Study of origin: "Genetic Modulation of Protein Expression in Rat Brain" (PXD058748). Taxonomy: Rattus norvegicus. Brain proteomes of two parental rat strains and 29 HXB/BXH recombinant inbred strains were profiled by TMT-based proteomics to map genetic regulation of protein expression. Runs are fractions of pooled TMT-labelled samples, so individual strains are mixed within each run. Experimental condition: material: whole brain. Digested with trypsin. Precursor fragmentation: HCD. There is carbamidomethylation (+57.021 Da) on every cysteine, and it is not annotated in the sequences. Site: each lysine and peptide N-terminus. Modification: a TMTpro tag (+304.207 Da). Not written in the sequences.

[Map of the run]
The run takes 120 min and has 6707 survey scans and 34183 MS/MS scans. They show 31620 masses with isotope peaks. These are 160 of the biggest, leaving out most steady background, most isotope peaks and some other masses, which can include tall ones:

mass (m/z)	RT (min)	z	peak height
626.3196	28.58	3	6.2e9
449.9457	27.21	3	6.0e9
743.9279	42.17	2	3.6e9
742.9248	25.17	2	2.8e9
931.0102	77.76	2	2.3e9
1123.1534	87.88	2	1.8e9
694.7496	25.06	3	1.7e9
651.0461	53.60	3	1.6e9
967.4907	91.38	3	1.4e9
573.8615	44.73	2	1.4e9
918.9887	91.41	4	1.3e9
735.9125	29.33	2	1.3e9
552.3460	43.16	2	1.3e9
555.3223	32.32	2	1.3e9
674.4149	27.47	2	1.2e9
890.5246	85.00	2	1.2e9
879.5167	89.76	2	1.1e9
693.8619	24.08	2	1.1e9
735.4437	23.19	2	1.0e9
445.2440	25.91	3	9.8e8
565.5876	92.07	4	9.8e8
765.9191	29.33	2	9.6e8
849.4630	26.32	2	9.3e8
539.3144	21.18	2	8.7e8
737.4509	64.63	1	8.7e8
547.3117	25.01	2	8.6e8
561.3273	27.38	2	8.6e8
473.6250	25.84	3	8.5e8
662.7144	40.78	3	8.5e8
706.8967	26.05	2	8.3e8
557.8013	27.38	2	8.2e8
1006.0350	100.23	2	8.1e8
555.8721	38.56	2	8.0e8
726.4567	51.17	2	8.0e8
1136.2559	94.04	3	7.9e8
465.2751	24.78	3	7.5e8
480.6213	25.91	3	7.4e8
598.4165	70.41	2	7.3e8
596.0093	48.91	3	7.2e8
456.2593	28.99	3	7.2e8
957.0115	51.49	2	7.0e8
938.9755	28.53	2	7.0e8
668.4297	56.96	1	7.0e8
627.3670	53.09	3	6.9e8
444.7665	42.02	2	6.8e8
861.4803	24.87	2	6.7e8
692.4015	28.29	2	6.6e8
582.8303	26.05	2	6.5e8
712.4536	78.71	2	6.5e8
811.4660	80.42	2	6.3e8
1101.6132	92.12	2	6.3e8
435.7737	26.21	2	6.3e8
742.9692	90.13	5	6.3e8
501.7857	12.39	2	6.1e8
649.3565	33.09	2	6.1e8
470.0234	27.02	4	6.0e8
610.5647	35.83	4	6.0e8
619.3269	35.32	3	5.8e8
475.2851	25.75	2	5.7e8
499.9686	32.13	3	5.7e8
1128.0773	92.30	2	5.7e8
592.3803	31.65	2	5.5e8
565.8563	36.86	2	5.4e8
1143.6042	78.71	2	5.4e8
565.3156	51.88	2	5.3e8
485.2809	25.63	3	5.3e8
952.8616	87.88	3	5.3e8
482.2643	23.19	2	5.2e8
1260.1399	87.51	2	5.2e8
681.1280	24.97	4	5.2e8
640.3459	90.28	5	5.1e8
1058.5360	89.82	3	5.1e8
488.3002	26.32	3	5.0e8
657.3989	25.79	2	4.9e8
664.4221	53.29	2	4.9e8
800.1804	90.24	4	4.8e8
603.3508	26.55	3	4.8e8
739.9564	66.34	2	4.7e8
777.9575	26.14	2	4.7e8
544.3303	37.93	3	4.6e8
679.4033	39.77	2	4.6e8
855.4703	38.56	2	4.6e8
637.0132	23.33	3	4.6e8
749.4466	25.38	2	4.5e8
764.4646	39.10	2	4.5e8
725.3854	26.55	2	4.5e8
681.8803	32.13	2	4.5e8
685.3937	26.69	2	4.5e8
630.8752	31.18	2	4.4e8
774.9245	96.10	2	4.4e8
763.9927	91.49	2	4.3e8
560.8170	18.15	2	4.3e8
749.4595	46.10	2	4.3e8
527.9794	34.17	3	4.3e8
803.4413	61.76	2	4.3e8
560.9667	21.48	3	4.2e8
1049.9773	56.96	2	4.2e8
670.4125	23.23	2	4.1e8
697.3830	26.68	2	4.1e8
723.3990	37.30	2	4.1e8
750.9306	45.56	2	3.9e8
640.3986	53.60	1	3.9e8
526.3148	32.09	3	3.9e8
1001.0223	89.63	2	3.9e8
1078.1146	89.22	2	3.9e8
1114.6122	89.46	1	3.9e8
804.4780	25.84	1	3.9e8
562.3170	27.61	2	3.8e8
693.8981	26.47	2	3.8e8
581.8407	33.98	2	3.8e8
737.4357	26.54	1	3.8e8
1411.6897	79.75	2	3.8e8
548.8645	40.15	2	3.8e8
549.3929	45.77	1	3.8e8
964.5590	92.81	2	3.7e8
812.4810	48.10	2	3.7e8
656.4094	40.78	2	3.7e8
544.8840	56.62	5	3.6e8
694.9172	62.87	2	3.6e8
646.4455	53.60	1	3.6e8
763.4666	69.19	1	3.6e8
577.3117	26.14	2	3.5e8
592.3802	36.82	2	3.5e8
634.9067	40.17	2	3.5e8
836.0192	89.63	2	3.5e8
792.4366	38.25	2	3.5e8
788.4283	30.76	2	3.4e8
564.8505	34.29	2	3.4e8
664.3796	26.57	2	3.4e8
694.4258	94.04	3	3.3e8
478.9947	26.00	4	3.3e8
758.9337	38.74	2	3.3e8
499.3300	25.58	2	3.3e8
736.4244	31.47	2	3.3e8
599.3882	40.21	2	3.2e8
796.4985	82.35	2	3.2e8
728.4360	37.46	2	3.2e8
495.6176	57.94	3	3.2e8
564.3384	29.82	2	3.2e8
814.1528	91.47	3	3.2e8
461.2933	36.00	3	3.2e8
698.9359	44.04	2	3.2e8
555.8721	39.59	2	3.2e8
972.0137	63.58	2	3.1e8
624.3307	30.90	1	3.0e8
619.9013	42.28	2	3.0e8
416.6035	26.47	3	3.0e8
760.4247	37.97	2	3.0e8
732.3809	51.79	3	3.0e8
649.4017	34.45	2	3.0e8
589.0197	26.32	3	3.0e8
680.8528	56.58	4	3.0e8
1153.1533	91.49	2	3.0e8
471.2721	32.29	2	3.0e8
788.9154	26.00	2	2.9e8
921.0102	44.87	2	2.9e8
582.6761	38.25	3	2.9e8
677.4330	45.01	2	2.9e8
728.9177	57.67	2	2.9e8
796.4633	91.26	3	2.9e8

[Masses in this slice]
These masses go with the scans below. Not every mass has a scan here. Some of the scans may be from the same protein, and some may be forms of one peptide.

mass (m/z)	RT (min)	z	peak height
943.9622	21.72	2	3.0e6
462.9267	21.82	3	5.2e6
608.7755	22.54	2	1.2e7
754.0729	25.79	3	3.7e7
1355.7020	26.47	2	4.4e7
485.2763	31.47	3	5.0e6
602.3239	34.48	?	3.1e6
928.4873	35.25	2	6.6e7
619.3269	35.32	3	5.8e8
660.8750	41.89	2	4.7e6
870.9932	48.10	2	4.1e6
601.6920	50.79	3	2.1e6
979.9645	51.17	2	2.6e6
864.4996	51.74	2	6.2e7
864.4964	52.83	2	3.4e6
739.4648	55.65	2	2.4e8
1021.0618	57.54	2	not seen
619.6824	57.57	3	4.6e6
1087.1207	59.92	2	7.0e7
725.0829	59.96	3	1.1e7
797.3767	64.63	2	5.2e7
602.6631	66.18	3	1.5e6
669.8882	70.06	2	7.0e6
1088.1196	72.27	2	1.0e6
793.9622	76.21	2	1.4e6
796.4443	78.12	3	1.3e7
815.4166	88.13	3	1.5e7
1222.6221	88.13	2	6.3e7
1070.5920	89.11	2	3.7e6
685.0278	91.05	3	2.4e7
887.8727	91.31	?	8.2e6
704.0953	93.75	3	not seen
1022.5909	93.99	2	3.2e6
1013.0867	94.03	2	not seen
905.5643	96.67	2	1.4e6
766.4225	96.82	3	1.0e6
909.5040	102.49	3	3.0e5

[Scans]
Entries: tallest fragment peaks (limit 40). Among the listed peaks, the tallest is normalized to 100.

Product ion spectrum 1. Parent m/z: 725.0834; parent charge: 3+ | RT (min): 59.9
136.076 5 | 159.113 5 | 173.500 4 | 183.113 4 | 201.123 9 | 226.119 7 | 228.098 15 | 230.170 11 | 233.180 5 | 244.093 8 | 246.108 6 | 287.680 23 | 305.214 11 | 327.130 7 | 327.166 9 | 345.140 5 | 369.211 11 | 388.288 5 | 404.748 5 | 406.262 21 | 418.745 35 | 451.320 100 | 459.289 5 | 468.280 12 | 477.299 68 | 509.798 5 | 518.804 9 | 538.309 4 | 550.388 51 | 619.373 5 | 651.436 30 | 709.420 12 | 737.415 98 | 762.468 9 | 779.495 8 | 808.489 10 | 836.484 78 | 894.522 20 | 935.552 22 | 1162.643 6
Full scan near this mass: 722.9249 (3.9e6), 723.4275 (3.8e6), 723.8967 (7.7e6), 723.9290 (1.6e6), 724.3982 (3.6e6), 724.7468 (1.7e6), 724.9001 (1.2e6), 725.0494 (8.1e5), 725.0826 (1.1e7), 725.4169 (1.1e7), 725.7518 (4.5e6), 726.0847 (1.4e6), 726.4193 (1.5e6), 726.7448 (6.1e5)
Sequence: TAPYVVTGSVDQTVK (prob. 0.99)
Protein: Platelet-activating factor acetylhydrolase IB subunit alpha (Pafah1b1, P63004)
Matched peaks: 451.32: y(1), 550.39: y(2), 651.44: y(3), 779.50: y(4), 894.52: y(5), 406.26: b(1), 477.30: b(2), 737.42: b(4), 836.48: b(5), 935.55: b(6), 762.47: y(4)-NH3, 459.29: b(2)-H2O, 1162.64: b(9)-H2O, 709.42: a(4), 808.49: a(5), 183.11: int(VT-H2O), 201.12: int(VT), 228.10: int(TGS-H2O), 244.09: int(DQ), 246.11: int(TGS), 327.13: int(DQT-H2O), 345.14: int(DQT), 136.08: imm. Y, 305.21: cleaved tag

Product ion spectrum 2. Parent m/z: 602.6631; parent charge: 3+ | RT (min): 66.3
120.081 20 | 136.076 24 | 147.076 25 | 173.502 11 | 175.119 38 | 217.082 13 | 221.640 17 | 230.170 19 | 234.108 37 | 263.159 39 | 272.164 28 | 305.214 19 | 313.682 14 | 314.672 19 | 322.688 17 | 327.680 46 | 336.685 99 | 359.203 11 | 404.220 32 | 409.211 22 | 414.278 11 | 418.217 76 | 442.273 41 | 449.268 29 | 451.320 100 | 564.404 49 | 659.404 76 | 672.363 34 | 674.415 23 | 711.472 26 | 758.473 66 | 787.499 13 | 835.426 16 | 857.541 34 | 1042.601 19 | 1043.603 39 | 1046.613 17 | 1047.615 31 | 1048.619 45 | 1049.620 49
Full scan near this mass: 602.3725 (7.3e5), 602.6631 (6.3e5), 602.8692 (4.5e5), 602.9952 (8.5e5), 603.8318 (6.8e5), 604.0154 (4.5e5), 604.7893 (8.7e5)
Sequence: HTEYMEFLK (prob. 0.99)
Protein: cGMP-dependent protein kinase (Prkg1, A0A8I6A9E8)
Matched peaks: 451.32: y(1), 564.40: y(2), 711.47: y(3), 442.27: b(1), 221.64: b(1)++, 272.16: b(2)++, 672.36: b(3), 336.69: b(3)++, 835.43: b(4), 418.22: b(4)++, 263.16: b(2)-H2O++, 327.68: b(3)-H2O++, 409.21: b(4)-H2O++, 414.28: a(1), 120.08: imm. F, 136.08: imm. Y, 305.21: cleaved tag

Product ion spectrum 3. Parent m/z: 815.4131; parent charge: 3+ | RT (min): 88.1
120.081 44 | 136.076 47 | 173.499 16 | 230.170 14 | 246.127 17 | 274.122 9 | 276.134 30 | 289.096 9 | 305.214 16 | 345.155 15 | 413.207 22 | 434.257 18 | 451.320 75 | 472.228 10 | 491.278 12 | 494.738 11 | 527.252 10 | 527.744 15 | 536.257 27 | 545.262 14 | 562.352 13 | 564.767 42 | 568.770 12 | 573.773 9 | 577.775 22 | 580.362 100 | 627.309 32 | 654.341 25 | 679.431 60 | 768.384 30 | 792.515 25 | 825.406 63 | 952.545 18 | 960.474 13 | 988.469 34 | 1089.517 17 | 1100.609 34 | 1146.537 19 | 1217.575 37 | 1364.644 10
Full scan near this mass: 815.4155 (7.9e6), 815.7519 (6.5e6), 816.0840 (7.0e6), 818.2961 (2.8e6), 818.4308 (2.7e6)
Sequence: EGYNGYTGAFQCLVEK (prob. 0.90)
Protein: Serotransferrin (Tf, P12346)
Matched peaks: 451.32: y(1), 580.36: y(2), 679.43: y(3), 792.52: y(4), 952.55: y(5), 434.26: b(1), 491.28: b(2), 654.34: b(3), 768.38: b(4), 825.41: b(5), 988.47: b(6), 1089.52: b(7), 1146.54: b(8), 1217.58: b(9), 1364.64: b(10), 562.35: y(2)-H2O, 960.47: a(6), 246.13: int(CL-CO), 274.12: int(CL), 276.13: int(FQ), 289.10: int(QC), 120.08: imm. F, 136.08: imm. Y, 305.21: cleaved tag

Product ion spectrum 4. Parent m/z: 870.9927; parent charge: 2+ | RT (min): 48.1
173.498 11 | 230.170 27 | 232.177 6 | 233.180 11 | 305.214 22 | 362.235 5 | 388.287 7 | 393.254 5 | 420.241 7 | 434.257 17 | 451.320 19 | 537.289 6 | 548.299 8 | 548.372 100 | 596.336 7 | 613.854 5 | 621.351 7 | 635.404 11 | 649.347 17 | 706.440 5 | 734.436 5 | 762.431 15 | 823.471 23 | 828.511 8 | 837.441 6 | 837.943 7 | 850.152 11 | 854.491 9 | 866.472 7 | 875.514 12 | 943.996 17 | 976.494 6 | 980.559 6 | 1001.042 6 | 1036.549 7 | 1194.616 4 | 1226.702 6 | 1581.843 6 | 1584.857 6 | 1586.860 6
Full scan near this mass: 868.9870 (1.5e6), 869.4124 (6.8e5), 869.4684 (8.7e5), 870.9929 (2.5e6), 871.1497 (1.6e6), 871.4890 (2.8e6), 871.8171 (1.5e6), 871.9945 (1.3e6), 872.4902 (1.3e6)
Sequence: ENTILCASPK (prob. 0.99)
Protein: Leucine-rich repeat transmembrane neuronal protein 3 (Lrrtm3, D3ZAL8)
Matched peaks: 451.32: y(1), 548.37: y(2), 635.40: y(3), 706.44: y(4), 866.47: y(5), 434.26: b(1), 548.30: b(2), 649.35: b(3), 762.43: b(4), 875.51: b(5), 621.35: a(3), 734.44: a(4), 305.21: cleaved tag

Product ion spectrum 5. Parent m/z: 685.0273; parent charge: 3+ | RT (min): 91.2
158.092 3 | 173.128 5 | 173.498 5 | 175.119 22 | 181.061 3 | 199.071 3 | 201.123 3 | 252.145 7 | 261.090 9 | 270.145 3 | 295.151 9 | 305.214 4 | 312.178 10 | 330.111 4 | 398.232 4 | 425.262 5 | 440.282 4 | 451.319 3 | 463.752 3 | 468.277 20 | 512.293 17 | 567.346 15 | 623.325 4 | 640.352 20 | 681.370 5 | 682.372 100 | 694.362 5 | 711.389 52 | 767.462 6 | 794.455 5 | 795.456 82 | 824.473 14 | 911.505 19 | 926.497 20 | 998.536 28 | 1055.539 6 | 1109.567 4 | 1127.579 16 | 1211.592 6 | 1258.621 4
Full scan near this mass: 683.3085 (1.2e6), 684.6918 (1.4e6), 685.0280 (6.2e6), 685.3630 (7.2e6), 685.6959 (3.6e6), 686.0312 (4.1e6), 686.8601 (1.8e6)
Sequence: YVDLMESSIAQSIHR (prob. 0.99)
Protein: Calcium-dependent secretion activator 1 (Cadps, Q62717)
Matched peaks: 175.12: y(1), 312.18: y(2), 425.26: y(3), 512.29: y(4), 640.35: y(5), 711.39: y(6), 824.47: y(7), 911.51: y(8), 998.54: y(9), 1127.58: y(10), 1258.62: y(11), 468.28: b(1), 567.35: b(2), 682.37: b(3), 795.46: b(4), 926.50: b(5), 1055.54: b(6), 158.09: y(1)-NH3, 295.15: y(2)-NH3, 623.33: y(5)-NH3, 694.36: y(6)-NH3, 1109.57: y(10)-H2O, 1211.59: b(8)-H2O, 440.28: a(1), 767.46: a(4), 173.13: int(SI-CO), 201.12: int(SI), 261.09: int(ME), 305.21: cleaved tag

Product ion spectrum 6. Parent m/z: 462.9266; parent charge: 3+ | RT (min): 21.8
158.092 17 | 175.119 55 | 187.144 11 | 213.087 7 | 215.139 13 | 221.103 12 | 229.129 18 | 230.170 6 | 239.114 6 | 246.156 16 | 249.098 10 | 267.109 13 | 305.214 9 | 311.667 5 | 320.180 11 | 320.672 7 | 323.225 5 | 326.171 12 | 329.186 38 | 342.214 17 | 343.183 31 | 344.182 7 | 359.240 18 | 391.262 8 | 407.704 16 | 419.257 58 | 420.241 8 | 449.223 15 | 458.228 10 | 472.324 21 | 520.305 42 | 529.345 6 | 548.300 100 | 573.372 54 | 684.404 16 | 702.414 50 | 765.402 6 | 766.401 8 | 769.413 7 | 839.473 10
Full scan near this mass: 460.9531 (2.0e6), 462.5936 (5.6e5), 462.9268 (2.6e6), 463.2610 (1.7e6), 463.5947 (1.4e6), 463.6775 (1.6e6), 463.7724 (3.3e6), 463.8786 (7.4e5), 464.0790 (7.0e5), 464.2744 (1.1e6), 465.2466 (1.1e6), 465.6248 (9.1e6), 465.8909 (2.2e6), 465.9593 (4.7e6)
Sequence: NEHETLLAR (prob. 0.99)
Protein: Tubby protein homolog (Tub, O88808)
Matched peaks: 175.12: y(1), 246.16: y(2), 359.24: y(3), 472.32: y(4), 573.37: y(5), 702.41: y(6), 839.47: y(7), 420.24: y(7)++, 419.26: b(1), 548.30: b(2), 343.18: b(3)++, 407.70: b(4)++, 458.23: b(5)++, 158.09: y(1)-NH3, 229.13: y(2)-NH3, 342.21: y(3)-NH3, 684.40: y(6)-H2O, 449.22: b(5)-H2O++, 391.26: a(1), 520.31: a(2), 187.14: int(TL-CO), 215.14: int(TL), 239.11: int(EH-CO), 249.10: int(EH-H2O), 267.11: int(EH), 326.17: int(ETL-H2O), 344.18: int(ETL), 305.21: cleaved tag

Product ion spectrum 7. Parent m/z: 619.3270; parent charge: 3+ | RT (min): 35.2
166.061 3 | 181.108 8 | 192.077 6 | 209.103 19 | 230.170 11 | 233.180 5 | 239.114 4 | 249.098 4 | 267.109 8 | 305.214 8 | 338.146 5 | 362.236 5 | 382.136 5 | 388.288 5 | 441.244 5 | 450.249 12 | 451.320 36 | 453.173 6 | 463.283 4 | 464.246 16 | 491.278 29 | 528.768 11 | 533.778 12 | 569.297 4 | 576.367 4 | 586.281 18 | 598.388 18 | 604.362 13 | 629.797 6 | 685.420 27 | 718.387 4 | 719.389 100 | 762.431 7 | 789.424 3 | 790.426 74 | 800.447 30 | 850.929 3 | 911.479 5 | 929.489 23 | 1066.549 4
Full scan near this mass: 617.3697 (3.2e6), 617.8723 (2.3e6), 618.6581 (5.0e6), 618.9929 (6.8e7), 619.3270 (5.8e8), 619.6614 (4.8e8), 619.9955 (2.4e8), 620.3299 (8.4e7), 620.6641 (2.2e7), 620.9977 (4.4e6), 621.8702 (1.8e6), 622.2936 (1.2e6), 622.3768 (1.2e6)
Sequence: GEIDAHEDSFK (prob. 0.99)
Protein: Spectrin alpha chain, non-erythrocytic 1 (Sptan1, P16086)
Matched peaks: 451.32: y(1), 598.39: y(2), 685.42: y(3), 800.45: y(4), 929.49: y(5), 1066.55: y(6), 533.78: y(6)++, 569.30: y(7)++, 362.24: b(1), 491.28: b(2), 604.36: b(3), 719.39: b(4), 790.43: b(5), 464.25: b(6)++, 528.77: b(7)++, 586.28: b(8)++, 629.80: b(9)++, 911.48: y(5)-H2O, 463.28: a(2), 576.37: a(3), 762.43: a(5), 181.11: int(AH-CO), 209.10: int(AH), 239.11: int(HE-CO), 249.10: int(HE-H2O), 267.11: int(HE), 338.15: int(AHE), 382.14: int(HED), 453.17: int(DAHE), 305.21: cleaved tag

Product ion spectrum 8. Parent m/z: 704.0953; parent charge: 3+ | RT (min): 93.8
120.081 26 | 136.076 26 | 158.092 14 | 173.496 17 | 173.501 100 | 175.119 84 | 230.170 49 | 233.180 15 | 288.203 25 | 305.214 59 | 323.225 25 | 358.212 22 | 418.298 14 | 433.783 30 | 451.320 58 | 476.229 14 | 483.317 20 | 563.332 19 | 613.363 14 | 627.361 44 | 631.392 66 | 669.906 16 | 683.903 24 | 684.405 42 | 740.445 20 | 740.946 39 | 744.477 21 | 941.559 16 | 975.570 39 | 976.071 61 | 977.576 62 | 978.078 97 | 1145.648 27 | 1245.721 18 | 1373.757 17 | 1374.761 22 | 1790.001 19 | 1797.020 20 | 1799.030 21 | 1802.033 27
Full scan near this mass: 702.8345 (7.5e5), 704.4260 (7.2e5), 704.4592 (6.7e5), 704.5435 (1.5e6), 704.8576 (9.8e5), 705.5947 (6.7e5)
Sequence: KEVCQLLPFLVR (prob. 0.99)
Protein: Neurochondrin (Ncdn, O35095)
Matched peaks: 175.12: y(1), 631.39: y(5), 744.48: y(6), 1145.65: y(9), 1373.76: y(11), 433.78: b(2)++, 483.32: b(3)++, 563.33: b(4)++, 627.36: b(5)++, 683.90: b(6)++, 740.45: b(7)++, 158.09: y(1)-NH3, 358.21: int(LPF), 120.08: imm. F, 305.21: cleaved tag, 1374.76: y(11) iso1

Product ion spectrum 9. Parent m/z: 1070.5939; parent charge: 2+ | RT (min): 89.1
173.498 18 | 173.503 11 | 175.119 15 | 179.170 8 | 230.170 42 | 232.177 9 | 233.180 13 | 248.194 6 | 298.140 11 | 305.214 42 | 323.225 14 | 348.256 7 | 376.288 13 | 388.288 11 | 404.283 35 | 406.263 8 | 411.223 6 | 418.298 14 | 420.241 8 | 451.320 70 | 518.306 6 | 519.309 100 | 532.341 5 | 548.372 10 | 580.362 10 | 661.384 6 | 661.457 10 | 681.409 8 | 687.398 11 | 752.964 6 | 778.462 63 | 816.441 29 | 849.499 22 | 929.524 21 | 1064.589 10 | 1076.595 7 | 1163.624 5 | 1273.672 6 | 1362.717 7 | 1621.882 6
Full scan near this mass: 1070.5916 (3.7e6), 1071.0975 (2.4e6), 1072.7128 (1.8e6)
Sequence: VDPAELFSQAPTEK (prob. 0.99)
Protein: DNA topoisomerase (Top3b, D4A9Z2)
Matched peaks: 451.32: y(1), 580.36: y(2), 681.41: y(3), 778.46: y(4), 849.50: y(5), 1064.59: y(7), 1621.88: y(12), 404.28: b(1), 519.31: b(2), 687.40: b(4), 816.44: b(5), 929.52: b(6), 1076.60: b(7), 1163.62: b(8), 1362.72: b(10), 1273.67: b(9)-H2O, 376.29: a(1), 298.14: int(PAE), 411.22: int(PAEL), 305.21: cleaved tag

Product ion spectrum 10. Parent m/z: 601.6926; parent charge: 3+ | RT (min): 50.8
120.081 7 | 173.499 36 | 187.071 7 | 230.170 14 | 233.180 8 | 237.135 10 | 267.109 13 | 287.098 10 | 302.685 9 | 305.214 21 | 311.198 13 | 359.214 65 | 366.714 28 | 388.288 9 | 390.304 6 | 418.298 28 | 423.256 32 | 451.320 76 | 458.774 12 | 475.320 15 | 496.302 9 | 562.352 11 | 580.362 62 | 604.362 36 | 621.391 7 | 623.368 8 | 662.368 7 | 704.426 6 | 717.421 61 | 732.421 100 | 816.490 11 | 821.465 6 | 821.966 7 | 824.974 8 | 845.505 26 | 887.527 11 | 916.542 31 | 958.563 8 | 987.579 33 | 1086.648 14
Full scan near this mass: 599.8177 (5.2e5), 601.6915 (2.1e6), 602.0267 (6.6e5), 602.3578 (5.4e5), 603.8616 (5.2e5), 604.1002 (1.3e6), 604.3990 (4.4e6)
Sequence: LGEQLAAVHEK (prob. 0.99)
Protein: Utrophin (Utrn, G3V7L1)
Matched peaks: 451.32: y(1), 580.36: y(2), 717.42: y(3), 359.21: y(3)++, 816.49: y(4), 887.53: y(5), 958.56: y(6), 418.30: b(1), 475.32: b(2), 604.36: b(3), 732.42: b(4), 845.51: b(5), 916.54: b(6), 987.58: b(7), 1086.65: b(8), 562.35: y(2)-H2O, 390.30: a(1), 704.43: a(4), 187.07: int(GE), 237.14: int(VH), 267.11: int(HE), 305.21: cleaved tag

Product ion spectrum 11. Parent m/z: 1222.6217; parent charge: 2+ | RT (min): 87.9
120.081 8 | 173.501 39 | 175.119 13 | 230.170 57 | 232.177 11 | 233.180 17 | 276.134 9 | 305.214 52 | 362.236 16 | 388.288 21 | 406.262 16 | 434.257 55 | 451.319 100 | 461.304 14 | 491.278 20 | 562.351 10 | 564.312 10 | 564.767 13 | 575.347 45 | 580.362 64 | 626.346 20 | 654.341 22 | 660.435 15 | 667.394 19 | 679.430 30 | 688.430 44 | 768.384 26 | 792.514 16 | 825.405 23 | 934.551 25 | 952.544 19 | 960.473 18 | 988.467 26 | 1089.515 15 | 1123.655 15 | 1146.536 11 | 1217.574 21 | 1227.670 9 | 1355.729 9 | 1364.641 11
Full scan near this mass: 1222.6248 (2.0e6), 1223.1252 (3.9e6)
Same neutral mass as scan 3, at another charge and at about the same time. The peaks in common include that scan's b(8), b(9), b(10), y(1), y(2), y(3), y(4) and y(5).
Sequence: EGYNGYTGAFQCLVEK (prob. 0.99)
Protein: Serotransferrin (Tf, P12346)
Matched peaks: 451.32: y(1), 580.36: y(2), 679.43: y(3), 792.51: y(4), 952.54: y(5), 1227.67: y(7), 1355.73: y(9), 434.26: b(1), 491.28: b(2), 654.34: b(3), 768.38: b(4), 825.41: b(5), 988.47: b(6), 1089.52: b(7), 1146.54: b(8), 1217.57: b(9), 1364.64: b(10), 562.35: y(2)-H2O, 406.26: a(1), 626.35: a(3), 960.47: a(6), 276.13: int(FQ), 120.08: imm. F, 305.21: cleaved tag

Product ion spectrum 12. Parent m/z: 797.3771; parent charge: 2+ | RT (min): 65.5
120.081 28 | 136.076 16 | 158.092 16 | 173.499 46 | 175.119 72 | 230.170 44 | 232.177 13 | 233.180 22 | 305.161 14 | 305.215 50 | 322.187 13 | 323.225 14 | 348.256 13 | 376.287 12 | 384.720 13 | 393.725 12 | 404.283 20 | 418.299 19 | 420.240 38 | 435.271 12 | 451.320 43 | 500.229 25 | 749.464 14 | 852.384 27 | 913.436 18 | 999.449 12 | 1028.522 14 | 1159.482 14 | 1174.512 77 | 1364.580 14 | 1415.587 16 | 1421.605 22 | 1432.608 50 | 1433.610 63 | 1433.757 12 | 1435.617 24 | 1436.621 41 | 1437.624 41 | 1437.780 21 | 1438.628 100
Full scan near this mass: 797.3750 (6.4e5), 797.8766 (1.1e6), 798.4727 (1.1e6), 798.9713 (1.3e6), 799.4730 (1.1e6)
Sequence: DCTGNFCLFR (prob. 0.99)
Protein: Serotransferrin (Tf, P12346)
Matched peaks: 175.12: y(1), 322.19: y(2), 435.27: y(3), 913.44: y(7), 1174.51: y(9), 420.24: b(1), 852.38: b(5), 999.45: b(6), 1159.48: b(7), 158.09: y(1)-NH3, 305.16: y(2)-NH3, 120.08: imm. F, 305.22: cleaved tag

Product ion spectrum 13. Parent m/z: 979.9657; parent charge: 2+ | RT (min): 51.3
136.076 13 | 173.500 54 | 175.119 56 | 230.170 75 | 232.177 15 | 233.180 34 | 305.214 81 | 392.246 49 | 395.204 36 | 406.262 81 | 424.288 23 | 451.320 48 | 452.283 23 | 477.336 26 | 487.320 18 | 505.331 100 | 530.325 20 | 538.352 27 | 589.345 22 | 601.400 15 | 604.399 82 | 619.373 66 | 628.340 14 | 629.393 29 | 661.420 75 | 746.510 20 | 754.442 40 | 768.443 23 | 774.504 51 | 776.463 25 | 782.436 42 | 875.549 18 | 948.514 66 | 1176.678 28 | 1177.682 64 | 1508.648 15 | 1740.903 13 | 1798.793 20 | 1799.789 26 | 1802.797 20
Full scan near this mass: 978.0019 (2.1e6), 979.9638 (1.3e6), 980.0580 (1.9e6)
Sequence: FGSSITYTCNEGYR (prob. 0.60)
Protein: Complement component receptor 1-like protein (Cr1l, Q63135), if the peptide is right
Matched peaks: 175.12: y(1), 395.20: y(3), 452.28: b(1), 424.29: a(1), 136.08: imm. Y, 305.21: cleaved tag

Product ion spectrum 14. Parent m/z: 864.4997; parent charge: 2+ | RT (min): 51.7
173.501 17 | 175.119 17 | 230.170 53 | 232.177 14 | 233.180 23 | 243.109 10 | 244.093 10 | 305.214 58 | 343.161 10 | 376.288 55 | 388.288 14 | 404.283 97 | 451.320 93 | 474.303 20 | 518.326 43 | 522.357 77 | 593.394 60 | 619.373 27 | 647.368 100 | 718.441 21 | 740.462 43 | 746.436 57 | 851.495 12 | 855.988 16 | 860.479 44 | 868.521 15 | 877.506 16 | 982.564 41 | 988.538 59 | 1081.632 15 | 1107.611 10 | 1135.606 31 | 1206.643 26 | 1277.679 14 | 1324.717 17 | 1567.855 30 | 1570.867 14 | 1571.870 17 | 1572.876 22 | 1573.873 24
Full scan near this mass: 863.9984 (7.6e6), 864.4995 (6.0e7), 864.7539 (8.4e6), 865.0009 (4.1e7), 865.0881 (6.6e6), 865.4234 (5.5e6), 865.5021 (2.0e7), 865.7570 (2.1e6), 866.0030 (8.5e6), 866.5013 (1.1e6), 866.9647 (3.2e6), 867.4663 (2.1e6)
Sequence: VNEVNQFAAK (prob. 0.99)
Protein: Spectrin alpha chain, non-erythrocytic 1 (Sptan1, P16086)
Matched peaks: 451.32: y(1), 522.36: y(2), 593.39: y(3), 740.46: y(4), 868.52: y(5), 982.56: y(6), 1081.63: y(7), 1324.72: y(9), 404.28: b(1), 518.33: b(2), 647.37: b(3), 746.44: b(4), 860.48: b(5), 988.54: b(6), 1135.61: b(7), 1206.64: b(8), 1277.68: b(9), 851.50: y(5)-NH3, 376.29: a(1), 619.37: a(3), 718.44: a(4), 1107.61: a(7), 855.99: precursor-NH3++, 243.11: int(NQ), 244.09: int(NE), 343.16: int(NEV), 305.21: cleaved tag

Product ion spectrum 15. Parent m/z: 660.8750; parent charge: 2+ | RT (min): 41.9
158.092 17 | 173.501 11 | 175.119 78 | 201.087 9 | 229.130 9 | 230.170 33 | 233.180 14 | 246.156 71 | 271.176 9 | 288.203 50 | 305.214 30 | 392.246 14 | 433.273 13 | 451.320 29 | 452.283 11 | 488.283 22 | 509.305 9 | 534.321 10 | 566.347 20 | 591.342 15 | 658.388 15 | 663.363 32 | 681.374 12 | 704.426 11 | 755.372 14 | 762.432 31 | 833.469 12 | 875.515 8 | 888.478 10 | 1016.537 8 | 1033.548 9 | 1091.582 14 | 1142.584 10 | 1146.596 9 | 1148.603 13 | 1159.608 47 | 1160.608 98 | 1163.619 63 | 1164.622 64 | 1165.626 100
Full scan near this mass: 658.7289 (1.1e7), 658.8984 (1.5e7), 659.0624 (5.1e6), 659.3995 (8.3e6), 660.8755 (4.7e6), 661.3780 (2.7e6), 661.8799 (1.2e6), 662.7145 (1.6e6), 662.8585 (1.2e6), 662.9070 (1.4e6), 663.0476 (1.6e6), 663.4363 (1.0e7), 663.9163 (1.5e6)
Sequence: QSALEAELR (prob. 0.50); QSALEAEIR (prob. 0.50)
These differ only by I and L, which have the same mass.
Protein: Utrophin (Utrn, G3V7L1) (or a close relative)
Matched peaks (best match): 175.12: y(1), 288.20: y(2), 488.28: y(4), 888.48: y(8), 433.27: b(1), 591.34: b(3), 704.43: b(4), 833.47: b(5), 1033.55: b(7), 158.09: y(1)-NH3, 271.18: y(2)-NH3, 305.21: cleaved tag

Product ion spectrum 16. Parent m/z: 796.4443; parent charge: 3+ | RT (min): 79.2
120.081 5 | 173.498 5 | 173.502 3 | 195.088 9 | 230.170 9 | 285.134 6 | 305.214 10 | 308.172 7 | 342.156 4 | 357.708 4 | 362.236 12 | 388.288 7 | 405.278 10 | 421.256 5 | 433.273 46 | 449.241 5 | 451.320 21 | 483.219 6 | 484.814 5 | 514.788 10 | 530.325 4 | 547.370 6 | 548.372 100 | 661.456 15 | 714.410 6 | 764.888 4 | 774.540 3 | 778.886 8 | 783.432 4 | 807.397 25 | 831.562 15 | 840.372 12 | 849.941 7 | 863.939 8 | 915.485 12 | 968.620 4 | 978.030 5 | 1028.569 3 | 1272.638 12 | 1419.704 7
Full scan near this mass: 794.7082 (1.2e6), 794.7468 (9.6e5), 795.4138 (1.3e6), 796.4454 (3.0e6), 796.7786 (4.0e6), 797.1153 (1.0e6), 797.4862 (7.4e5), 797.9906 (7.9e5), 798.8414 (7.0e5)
Sequence: GAPPSSNIEDFHGLLPK (prob. 0.99)
Protein: Matrin-3 (Matr3, P43244)
Matched peaks: 451.32: y(1), 548.37: y(2), 661.46: y(3), 774.54: y(4), 831.56: y(5), 968.62: y(6), 484.81: y(6)++, 978.03: y(15)++, 362.24: b(1), 433.27: b(2), 530.33: b(3), 714.41: b(5), 915.49: b(7), 1028.57: b(8), 1272.64: b(10), 1419.70: b(11), 778.89: b(12)++, 807.40: b(13)++, 863.94: b(14)++, 783.43: b(6)-H2O, 405.28: a(2), 195.09: int(HG), 285.13: int(FH), 308.17: int(HGL), 342.16: int(FHG), 421.26: int(HGLL), 483.22: int(PPSSN), 120.08: imm. F, 305.21: cleaved tag

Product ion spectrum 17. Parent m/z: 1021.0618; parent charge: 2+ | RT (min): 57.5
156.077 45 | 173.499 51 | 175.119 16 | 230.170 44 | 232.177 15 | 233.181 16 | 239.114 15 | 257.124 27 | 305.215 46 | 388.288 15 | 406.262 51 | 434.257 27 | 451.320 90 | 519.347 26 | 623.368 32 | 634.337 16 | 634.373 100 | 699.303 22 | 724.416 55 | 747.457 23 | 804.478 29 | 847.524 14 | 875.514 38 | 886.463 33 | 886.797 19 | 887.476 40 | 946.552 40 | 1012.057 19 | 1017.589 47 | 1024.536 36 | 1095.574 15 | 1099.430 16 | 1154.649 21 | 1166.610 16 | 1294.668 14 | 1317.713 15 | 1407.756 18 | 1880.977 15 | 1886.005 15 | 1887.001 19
Sequence: TIDLGAAAHYTGDK (prob. 0.99)
Protein: Clathrin interactor 1 (Clint1, A0A0G2JW94)
Matched peaks: 451.32: y(1), 623.37: y(3), 724.42: y(4), 887.48: y(5), 1024.54: y(6), 1095.57: y(7), 1166.61: y(8), 1294.67: y(10), 1407.76: y(11), 406.26: b(1), 519.35: b(2), 634.37: b(3), 747.46: b(4), 804.48: b(5), 875.51: b(6), 946.55: b(7), 1017.59: b(8), 1154.65: b(9), 1317.71: b(10), 847.52: a(6), 1012.06: precursor-H2O++, 305.22: cleaved tag

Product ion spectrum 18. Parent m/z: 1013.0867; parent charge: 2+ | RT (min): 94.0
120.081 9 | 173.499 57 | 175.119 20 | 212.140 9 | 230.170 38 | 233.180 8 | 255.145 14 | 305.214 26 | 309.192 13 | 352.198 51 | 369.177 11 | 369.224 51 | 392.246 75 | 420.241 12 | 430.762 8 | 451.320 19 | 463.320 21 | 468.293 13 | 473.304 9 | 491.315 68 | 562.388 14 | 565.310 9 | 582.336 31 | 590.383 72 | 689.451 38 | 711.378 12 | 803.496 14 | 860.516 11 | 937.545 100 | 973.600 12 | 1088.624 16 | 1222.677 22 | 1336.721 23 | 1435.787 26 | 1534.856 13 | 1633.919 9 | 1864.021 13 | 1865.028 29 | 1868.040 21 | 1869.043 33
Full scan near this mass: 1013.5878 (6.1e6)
Sequence: SVVVNGIDLLENVPPR (prob. 0.99)
Protein: Coronin (Coro2b, F1LMV9)
Matched peaks: 175.12: y(1), 369.22: y(3), 468.29: y(4), 582.34: y(5), 711.38: y(6), 937.55: y(8), 1222.68: y(11), 1336.72: y(12), 1435.79: y(13), 1534.86: y(14), 1633.92: y(15), 392.25: b(1), 491.32: b(2), 590.38: b(3), 689.45: b(4), 803.50: b(5), 860.52: b(6), 973.60: b(7), 1088.62: b(8), 255.15: y(2)-NH3, 352.20: y(3)-NH3, 565.31: y(5)-NH3, 473.30: b(2)-H2O, 463.32: a(2), 562.39: a(3), 305.21: cleaved tag

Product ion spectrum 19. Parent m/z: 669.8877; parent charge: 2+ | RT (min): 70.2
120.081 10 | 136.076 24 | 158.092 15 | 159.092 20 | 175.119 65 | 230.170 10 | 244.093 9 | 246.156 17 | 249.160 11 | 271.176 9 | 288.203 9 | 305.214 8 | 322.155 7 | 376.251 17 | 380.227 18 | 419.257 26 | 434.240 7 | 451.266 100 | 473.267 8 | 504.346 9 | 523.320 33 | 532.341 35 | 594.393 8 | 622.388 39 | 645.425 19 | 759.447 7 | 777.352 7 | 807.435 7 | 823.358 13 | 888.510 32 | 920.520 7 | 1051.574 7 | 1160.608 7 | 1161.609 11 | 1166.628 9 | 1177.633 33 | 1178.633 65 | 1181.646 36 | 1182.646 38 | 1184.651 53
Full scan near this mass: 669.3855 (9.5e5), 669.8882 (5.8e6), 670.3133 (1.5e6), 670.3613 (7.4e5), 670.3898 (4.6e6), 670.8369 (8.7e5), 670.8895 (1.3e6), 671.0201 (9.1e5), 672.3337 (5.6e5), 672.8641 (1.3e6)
Sequence: NIIQDYIR (prob. 0.99)
Protein: Ras-specific guanine nucleotide-releasing factor 1 (Rasgrf1, P28818)
Matched peaks: 175.12: y(1), 288.20: y(2), 451.27: y(3), 807.44: y(6), 920.52: y(7), 419.26: b(1), 532.34: b(2), 645.43: b(3), 888.51: b(5), 1051.57: b(6), 158.09: y(1)-NH3, 271.18: y(2)-NH3, 434.24: y(3)-NH3, 504.35: a(2), 244.09: int(QD), 136.08: imm. Y, 305.21: cleaved tag

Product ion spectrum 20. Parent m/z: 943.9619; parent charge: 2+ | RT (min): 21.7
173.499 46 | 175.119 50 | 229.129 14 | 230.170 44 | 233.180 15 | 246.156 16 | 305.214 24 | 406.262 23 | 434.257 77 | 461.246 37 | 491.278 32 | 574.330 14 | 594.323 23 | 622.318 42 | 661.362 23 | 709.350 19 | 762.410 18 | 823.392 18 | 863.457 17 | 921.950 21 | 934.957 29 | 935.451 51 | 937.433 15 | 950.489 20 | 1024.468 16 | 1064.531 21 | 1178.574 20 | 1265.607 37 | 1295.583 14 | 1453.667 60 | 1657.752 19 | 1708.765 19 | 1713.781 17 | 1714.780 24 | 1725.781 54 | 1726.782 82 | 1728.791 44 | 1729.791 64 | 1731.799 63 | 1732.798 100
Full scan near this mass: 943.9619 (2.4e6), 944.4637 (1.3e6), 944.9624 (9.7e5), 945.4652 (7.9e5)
Sequence: EGMSNNSTTSISQAR (prob. 0.99)
Protein: Guanine nucleotide-binding protein subunit gamma (Gng4, A0A8I6AF64)
Matched peaks: 175.12: y(1), 246.16: y(2), 461.25: y(4), 574.33: y(5), 661.36: y(6), 762.41: y(7), 863.46: y(8), 950.49: y(9), 1064.53: y(10), 1178.57: y(11), 1265.61: y(12), 1453.67: y(14), 434.26: b(1), 491.28: b(2), 622.32: b(3), 709.35: b(4), 823.39: b(5), 937.43: b(6), 1024.47: b(7), 229.13: y(2)-NH3, 1295.58: b(10)-H2O, 406.26: a(1), 594.32: a(3), 934.96: precursor-H2O++, 935.45: precursor-NH3++, 305.21: cleaved tag

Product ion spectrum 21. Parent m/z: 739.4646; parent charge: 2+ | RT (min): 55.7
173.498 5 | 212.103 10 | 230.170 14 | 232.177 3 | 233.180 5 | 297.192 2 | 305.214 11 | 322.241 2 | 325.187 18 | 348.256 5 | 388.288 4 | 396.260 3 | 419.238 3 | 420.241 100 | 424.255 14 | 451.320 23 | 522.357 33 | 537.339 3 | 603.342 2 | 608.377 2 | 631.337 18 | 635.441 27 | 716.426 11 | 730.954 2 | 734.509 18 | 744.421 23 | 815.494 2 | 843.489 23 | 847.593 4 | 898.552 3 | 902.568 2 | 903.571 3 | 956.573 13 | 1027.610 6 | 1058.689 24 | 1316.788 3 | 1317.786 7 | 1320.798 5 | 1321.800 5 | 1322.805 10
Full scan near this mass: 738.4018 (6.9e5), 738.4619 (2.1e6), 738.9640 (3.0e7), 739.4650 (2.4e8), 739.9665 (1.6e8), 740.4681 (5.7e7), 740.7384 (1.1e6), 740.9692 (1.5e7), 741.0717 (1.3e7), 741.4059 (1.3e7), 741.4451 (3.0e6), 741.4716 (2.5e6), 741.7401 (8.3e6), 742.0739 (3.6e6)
Sequence: DPNIVIAK (prob. 0.99)
Protein: Protein disulfide-isomerase A3 (Pdia3, P11598)
Matched peaks: 451.32: y(1), 522.36: y(2), 635.44: y(3), 734.51: y(4), 847.59: y(5), 1058.69: y(7), 420.24: b(1), 631.34: b(3), 744.42: b(4), 843.49: b(5), 956.57: b(6), 1027.61: b(7), 603.34: a(3), 716.43: a(4), 815.49: a(5), 730.95: precursor-NH3++, 212.10: int(PN), 325.19: int(PNI), 424.26: int(PNIV), 537.34: int(PNIVI), 608.38: int(PNIVIA), 305.21: cleaved tag

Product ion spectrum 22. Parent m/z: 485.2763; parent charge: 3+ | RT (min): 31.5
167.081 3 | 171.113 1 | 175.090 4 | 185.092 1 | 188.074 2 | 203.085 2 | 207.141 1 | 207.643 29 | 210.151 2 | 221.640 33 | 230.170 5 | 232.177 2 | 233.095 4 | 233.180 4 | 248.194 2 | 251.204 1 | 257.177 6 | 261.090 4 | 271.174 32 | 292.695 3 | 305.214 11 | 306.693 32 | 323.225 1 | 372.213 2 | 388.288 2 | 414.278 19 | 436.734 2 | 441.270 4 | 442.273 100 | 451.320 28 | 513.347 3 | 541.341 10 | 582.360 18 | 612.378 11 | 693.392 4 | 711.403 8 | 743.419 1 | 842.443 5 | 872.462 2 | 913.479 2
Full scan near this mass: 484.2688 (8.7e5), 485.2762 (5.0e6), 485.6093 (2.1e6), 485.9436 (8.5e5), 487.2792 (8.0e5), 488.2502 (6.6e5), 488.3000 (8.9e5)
Sequence: HVAMEMK (prob. 0.99)
Protein: Adenylate cyclase type 5 (Adcy5, Q04400) (or a close relative)
Matched peaks: 451.32: y(1), 582.36: y(2), 711.40: y(3), 842.44: y(4), 913.48: y(5), 442.27: b(1), 221.64: b(1)++, 541.34: b(2), 271.17: b(2)++, 612.38: b(3), 306.69: b(3)++, 743.42: b(4), 372.21: b(4)++, 872.46: b(5), 436.73: b(5)++, 693.39: y(3)-H2O, 414.28: a(1), 513.35: a(2), 171.11: int(VA), 175.09: int(AM-CO), 203.09: int(AM), 233.10: int(ME-CO), 261.09: int(ME), 305.21: cleaved tag

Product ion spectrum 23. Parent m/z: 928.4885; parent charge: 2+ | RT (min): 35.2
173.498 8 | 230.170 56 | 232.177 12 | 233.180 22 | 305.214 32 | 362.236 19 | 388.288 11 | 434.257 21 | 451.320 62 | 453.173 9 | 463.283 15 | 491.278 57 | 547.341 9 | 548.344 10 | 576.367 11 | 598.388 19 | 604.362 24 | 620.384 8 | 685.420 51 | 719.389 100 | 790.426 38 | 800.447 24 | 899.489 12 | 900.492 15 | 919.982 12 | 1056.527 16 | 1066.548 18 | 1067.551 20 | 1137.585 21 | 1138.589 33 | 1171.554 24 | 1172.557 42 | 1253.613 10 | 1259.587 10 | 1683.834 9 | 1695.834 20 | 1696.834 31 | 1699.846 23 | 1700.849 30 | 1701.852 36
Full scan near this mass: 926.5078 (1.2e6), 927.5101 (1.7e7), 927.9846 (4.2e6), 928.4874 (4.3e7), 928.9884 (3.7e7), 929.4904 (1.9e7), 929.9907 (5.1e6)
The same neutral mass as scan 7, in a different charge state and at about the same time. Recurring here: that scan's b(3), b(4), b(5), y(1), y(2), y(3), y(4) and y(6).
Sequence: GEIDAHEDSFK (prob. 0.99)
Protein: Spectrin alpha chain, non-erythrocytic 1 (Sptan1, P16086)
Matched peaks: 451.32: y(1), 598.39: y(2), 685.42: y(3), 800.45: y(4), 1066.55: y(6), 1137.59: y(7), 362.24: b(1), 491.28: b(2), 604.36: b(3), 719.39: b(4), 790.43: b(5), 1056.53: b(7), 1171.55: b(8), 463.28: a(2), 576.37: a(3), 919.98: precursor-NH3++, 453.17: int(DAHE), 305.21: cleaved tag, 1067.55: y(6) iso1

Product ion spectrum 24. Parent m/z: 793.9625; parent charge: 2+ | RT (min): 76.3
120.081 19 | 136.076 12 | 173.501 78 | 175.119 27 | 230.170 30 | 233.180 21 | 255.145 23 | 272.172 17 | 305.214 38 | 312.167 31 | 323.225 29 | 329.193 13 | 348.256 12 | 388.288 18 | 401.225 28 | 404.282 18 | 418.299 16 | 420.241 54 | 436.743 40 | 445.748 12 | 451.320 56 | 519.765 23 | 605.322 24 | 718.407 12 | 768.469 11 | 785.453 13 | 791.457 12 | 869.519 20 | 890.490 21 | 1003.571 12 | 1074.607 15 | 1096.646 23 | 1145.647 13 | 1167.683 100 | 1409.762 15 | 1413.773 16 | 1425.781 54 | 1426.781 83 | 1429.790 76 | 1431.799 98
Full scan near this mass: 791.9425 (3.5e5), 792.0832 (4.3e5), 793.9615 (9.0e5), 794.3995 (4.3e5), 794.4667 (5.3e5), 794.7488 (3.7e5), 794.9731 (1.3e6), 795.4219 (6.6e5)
Sequence: DANLTALAAIGPR (prob. 0.99)
Protein: TATA-box binding protein associated factor 4 (Taf4, A0A0G2K849)
Matched peaks: 175.12: y(1), 272.17: y(2), 329.19: y(3), 768.47: y(8), 869.52: y(9), 1096.65: y(11), 1167.68: y(12), 420.24: b(1), 605.32: b(3), 718.41: b(4), 890.49: b(6), 1003.57: b(7), 1074.61: b(8), 1145.65: b(9), 255.15: y(2)-NH3, 312.17: y(3)-NH3, 785.45: precursor-NH3++, 305.21: cleaved tag

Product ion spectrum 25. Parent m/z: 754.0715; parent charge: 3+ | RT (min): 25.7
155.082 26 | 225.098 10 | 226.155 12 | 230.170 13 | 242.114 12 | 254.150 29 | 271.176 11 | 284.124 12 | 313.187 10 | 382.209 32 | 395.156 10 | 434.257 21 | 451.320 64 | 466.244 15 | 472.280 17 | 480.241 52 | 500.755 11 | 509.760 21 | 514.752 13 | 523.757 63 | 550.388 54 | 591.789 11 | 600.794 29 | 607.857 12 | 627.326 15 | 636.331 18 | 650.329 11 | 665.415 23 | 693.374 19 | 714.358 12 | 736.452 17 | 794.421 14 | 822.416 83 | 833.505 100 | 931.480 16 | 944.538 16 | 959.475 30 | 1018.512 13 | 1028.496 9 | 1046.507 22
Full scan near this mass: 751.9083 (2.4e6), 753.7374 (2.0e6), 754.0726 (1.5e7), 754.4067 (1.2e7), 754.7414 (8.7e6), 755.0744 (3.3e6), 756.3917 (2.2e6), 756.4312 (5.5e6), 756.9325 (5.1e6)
Sequence: ETGTEHSPGVQPADVK (prob. 0.99)
Protein: Mth938 domain-containing protein (Aamdc, A0A8I6GHU8)
Matched peaks: 451.32: y(1), 550.39: y(2), 665.42: y(3), 736.45: y(4), 833.51: y(5), 607.86: y(9)++, 434.26: b(1), 693.37: b(4), 822.42: b(5), 959.48: b(6), 480.24: b(6)++, 1046.51: b(7), 523.76: b(7)++, 600.79: b(9)++, 650.33: b(10)++, 714.36: b(11)++, 944.54: y(6)-NH3, 472.28: y(6)-H2O++, 1028.50: b(7)-H2O, 514.75: b(7)-H2O++, 591.79: b(9)-H2O++, 794.42: a(5), 931.48: a(6), 1018.51: a(7), 155.08: int(PG), 225.10: int(HS), 242.11: int(SPG), 254.15: int(PGV), 284.12: int(PAD), 382.21: int(PGVQ)

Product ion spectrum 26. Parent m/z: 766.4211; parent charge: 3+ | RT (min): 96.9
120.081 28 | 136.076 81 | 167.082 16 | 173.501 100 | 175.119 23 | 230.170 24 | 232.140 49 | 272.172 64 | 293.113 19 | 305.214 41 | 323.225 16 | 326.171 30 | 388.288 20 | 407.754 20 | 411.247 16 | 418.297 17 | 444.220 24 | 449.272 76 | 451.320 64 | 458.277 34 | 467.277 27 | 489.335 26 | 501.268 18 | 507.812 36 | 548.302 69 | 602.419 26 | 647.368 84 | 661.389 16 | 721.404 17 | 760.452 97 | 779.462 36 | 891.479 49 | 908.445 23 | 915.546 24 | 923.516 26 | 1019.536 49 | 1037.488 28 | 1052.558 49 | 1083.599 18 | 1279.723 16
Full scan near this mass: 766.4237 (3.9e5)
Sequence: QDVIYELIQTELHHVR (prob. 0.99)
Protein: Rho guanine nucleotide exchange factor 2 (Arhgef2, Q5FVC2)
Matched peaks: 175.12: y(1), 411.25: y(3), 661.39: y(5), 891.48: y(7), 1019.54: y(8), 548.30: b(2), 647.37: b(3), 760.45: b(4), 923.52: b(5), 1052.56: b(6), 501.27: y(8)-H2O++, 136.08: imm. Y, 305.21: cleaved tag

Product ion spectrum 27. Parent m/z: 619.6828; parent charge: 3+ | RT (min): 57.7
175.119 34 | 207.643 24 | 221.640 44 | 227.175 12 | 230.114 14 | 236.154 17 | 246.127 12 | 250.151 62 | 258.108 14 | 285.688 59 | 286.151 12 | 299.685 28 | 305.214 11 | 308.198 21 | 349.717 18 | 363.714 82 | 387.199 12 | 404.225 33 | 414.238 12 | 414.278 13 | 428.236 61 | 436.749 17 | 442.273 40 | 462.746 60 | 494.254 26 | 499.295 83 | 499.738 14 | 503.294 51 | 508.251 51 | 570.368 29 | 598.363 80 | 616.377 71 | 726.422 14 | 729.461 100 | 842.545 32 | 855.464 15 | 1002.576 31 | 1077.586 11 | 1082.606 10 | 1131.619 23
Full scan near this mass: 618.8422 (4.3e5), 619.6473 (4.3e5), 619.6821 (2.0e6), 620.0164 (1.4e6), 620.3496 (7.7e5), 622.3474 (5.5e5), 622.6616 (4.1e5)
Sequence: HGVQECILLVTQR (prob. 0.99)
Protein: Rho guanine nucleotide exchange factor 2 (Arhgef2, Q5FVC2)
Matched peaks: 175.12: y(1), 404.23: y(3), 503.29: y(4), 616.38: y(5), 729.46: y(6), 842.55: y(7), 1002.58: y(8), 1131.62: y(9), 442.27: b(1), 221.64: b(1)++, 499.30: b(2), 250.15: b(2)++, 598.36: b(3), 299.69: b(3)++, 726.42: b(4), 363.71: b(4)++, 855.46: b(5), 428.24: b(5)++, 508.25: b(6)++, 286.15: y(2)-NH3, 387.20: y(3)-NH3, 499.74: b(6)-NH3++, 414.28: a(1), 570.37: a(3), 227.18: int(IL), 230.11: int(TQ), 258.11: int(QE), 305.21: cleaved tag

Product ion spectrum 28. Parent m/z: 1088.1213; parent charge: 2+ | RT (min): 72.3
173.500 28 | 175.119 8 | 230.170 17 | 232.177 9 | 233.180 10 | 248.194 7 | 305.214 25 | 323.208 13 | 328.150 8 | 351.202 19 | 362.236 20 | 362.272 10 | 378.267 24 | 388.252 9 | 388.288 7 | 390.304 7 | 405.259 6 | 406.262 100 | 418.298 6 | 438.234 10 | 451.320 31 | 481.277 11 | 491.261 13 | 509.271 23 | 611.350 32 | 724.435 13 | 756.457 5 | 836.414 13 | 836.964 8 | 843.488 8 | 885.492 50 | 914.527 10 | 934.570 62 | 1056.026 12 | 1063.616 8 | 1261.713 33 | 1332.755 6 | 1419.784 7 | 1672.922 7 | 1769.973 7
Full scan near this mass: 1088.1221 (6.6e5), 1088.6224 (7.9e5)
Sequence: TPPGVSAPTEPLLCK (prob. 0.99)
Protein: RNA-binding motif, single-stranded-interacting protein 1 (Rbms1, Q5PQP1)
Matched peaks: 451.32: y(1), 611.35: y(2), 724.44: y(3), 934.57: y(5), 1063.62: y(6), 1261.71: y(8), 1332.76: y(9), 1419.78: y(10), 1672.92: y(13), 836.96: y(13)++, 1769.97: y(14), 885.49: y(14)++, 406.26: b(1), 756.46: b(5), 843.49: b(6), 914.53: b(7), 378.27: a(1), 328.15: int(PTE), 351.20: int(PPGV), 438.23: int(PPGVS), 509.27: int(PPGVSA), 305.21: cleaved tag

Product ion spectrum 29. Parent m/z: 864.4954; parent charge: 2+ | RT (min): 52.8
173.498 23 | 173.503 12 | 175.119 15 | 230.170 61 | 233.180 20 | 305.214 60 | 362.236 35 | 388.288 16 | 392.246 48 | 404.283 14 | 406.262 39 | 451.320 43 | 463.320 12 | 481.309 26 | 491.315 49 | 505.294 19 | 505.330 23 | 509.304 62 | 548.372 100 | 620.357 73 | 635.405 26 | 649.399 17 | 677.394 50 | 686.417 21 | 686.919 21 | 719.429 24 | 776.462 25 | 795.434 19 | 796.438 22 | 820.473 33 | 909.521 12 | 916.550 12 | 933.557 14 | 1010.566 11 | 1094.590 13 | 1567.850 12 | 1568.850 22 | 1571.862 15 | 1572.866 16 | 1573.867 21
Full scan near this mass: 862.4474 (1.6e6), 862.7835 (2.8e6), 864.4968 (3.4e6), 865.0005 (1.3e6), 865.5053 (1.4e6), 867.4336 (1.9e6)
Sequence: TVDVTICSPK (prob. 0.99)
Protein: Protocadherin-19 (Pcdh19, A0A0G2K8I5)
Matched peaks: 451.32: y(1), 548.37: y(2), 635.41: y(3), 795.43: y(4), 406.26: b(1), 505.33: b(2), 620.36: b(3), 719.43: b(4), 820.47: b(5), 933.56: b(6), 305.21: cleaved tag

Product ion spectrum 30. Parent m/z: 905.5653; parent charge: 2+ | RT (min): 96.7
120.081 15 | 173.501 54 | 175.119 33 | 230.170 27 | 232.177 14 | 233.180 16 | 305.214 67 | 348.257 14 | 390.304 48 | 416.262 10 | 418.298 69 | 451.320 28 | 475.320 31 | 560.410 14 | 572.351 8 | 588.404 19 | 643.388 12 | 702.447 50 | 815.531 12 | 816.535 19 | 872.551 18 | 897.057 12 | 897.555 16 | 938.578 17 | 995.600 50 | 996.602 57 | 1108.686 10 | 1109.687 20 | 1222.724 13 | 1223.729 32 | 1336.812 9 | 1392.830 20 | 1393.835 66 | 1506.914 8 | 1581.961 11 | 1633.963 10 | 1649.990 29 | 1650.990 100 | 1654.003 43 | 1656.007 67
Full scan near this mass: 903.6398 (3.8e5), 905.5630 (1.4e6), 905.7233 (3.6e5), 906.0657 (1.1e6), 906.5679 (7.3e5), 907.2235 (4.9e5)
Sequence: IGLNIGPVVAGVIGAR (prob. 0.99)
Protein: Adenylate cyclase type 5 (Adcy5, Q04400)
Matched peaks: 175.12: y(1), 416.26: y(4), 572.35: y(6), 643.39: y(7), 938.58: y(10), 995.60: y(11), 1108.69: y(12), 1222.72: y(13), 1392.83: y(15), 418.30: b(1), 475.32: b(2), 588.40: b(3), 702.45: b(4), 815.53: b(5), 872.55: b(6), 390.30: a(1), 560.41: a(3), 897.06: precursor-NH3++, 305.21: cleaved tag, 897.56: precursor-NH3++ iso1, 996.60: y(11) iso1

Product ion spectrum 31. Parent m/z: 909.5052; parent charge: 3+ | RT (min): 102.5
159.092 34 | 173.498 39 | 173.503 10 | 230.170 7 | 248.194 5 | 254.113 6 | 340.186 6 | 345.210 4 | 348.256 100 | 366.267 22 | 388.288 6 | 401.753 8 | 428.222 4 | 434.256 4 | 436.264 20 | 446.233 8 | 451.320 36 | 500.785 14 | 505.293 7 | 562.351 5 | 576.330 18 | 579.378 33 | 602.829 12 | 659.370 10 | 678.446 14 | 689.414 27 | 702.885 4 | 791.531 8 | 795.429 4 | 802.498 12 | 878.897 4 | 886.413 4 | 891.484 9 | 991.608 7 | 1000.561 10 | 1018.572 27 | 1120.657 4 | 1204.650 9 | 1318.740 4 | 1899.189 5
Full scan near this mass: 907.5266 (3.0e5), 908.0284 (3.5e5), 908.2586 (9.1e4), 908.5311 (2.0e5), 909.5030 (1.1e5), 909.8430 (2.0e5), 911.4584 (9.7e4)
Sequence: EAAILSEWLSTTEAELVQK (prob. 0.99)
Protein: Utrophin (Utrn, G3V7L1)
Matched peaks: 451.32: y(1), 579.38: y(2), 678.45: y(3), 791.53: y(4), 991.61: y(6), 1120.66: y(7), 434.26: b(1), 505.29: b(2), 576.33: b(3), 689.41: b(4), 802.50: b(5), 1018.57: b(7), 1204.65: b(8), 562.35: y(2)-NH3, 1000.56: b(7)-H2O, 159.09: imm. W

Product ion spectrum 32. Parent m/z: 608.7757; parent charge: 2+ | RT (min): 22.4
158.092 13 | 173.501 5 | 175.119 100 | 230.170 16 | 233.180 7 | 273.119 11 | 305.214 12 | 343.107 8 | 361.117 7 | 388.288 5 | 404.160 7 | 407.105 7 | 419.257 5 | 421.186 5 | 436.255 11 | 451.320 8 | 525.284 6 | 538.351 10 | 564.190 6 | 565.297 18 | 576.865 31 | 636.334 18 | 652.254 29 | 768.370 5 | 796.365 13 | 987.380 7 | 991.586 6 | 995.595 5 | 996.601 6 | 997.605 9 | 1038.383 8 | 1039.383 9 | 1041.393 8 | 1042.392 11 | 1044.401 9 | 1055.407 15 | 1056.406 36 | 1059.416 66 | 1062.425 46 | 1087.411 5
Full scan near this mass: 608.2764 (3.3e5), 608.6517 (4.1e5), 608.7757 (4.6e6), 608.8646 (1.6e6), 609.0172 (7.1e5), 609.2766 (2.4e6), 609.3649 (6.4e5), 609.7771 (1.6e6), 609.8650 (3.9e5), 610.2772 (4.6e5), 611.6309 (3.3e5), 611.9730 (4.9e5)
Sequence: MEACMDR (prob. 0.99)
Protein: Guanine nucleotide-binding protein subunit gamma (Gng4, A0A8I6AF64)
Matched peaks: 175.12: y(1), 421.19: y(3), 652.25: y(5), 436.26: b(1), 565.30: b(2), 636.33: b(3), 796.37: b(4), 158.09: y(1)-NH3, 273.12: y(2)-NH3, 404.16: y(3)-NH3, 564.19: y(4)-NH3, 768.37: a(4), 343.11: int(EAC-H2O), 361.12: int(EAC), 407.11: int(CMD), 305.21: cleaved tag

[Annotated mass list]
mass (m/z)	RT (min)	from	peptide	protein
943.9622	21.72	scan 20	EGMSNNSTTSISQAR	Gng4
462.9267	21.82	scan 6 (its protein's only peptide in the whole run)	NEHETLLAR	Tub (rests on one peptide)
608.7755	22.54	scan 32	MEACMDR	Gng4
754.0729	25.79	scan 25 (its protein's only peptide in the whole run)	ETGTEHSPGVQPADVK	Aamdc (rests on one peptide)
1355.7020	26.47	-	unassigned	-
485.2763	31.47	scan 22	HVAMEMK	Adcy5 (or a close relative)
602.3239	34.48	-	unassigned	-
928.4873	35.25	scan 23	GEIDAHEDSFK	Sptan1
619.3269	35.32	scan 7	GEIDAHEDSFK	Sptan1
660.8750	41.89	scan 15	QSALEAELR (I or L uncertain)	Utrn (or a close relative)
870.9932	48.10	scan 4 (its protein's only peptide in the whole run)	ENTILCASPK	Lrrtm3 (rests on one peptide)
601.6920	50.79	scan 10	LGEQLAAVHEK	Utrn
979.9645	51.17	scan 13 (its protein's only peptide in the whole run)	FGSSITYTCNEGYR (uncertain)	Cr1l, if the peptide is right (rests on one peptide)
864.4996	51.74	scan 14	VNEVNQFAAK	Sptan1
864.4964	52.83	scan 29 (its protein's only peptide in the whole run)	TVDVTICSPK	Pcdh19 (rests on one peptide)
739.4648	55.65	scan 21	DPNIVIAK	Pdia3
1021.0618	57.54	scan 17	TIDLGAAAHYTGDK	Clint1
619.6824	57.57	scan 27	HGVQECILLVTQR	Arhgef2
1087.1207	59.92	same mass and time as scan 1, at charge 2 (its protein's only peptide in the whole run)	TAPYVVTGSVDQTVK	Pafah1b1 (rests on one peptide)
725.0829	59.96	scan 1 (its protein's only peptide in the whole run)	TAPYVVTGSVDQTVK	Pafah1b1 (rests on one peptide)
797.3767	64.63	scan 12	DCTGNFCLFR	Tf
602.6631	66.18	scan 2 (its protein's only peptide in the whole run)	HTEYMEFLK	Prkg1 (rests on one peptide)
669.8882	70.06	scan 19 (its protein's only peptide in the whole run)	NIIQDYIR	Rasgrf1 (rests on one peptide)
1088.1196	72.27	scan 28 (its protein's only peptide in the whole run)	TPPGVSAPTEPLLCK	Rbms1 (rests on one peptide)
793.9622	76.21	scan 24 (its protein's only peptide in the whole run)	DANLTALAAIGPR	Taf4 (rests on one peptide)
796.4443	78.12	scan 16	GAPPSSNIEDFHGLLPK	Matr3
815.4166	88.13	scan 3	EGYNGYTGAFQCLVEK	Tf
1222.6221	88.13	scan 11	EGYNGYTGAFQCLVEK	Tf
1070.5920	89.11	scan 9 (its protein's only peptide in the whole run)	VDPAELFSQAPTEK	Top3b (rests on one peptide)
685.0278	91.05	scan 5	YVDLMESSIAQSIHR	Cadps
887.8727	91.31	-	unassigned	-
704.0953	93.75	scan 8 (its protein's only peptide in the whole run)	KEVCQLLPFLVR	Ncdn (rests on one peptide)
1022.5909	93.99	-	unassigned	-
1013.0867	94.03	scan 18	SVVVNGIDLLENVPPR	Coro2b
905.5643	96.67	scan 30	IGLNIGPVVAGVIGAR	Adcy5
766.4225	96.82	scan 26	QDVIYELIQTELHHVR	Arhgef2
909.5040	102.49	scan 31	EAAILSEWLSTTEAELVQK	Utrn

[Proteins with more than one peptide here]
- Scans 3, 11 and 12: 2 peptides of Serotransferrin (Tf, P12346). These scans cover residues 531-546 and 633-642 of its 698 residues.
- Scans 7, 14 and 23: 2 peptides of Spectrin alpha chain, non-erythrocytic 1 (Sptan1, P16086). These scans cover residues 205-214 and 408-418 of its 2472 residues.
- Scans 10, 15 and 31: 3 peptides of Utrophin (Utrn, G3V7L1). These scans cover residues 1552-1570, 1910-1920 and 2422-2430 of its 3419 residues. 1 of the peptides could also come from a close relative.
- Scans 20 and 32: 2 peptides of Guanine nucleotide-binding protein subunit gamma (Gng4, A0A8I6AF64). These scans cover residues 142-156 and 164-170 of its 214 residues.
- Scans 22 and 30: 2 peptides of Adenylate cyclase type 5 (Adcy5, Q04400). These scans cover residues 440-446 and 1178-1193 of its 1262 residues. 1 of the peptides could also come from a close relative.
- Scans 26 and 27: 2 peptides of Rho guanine nucleotide exchange factor 2 (Arhgef2, Q5FVC2). These scans cover residues 238-253 and 379-391 of its 985 residues.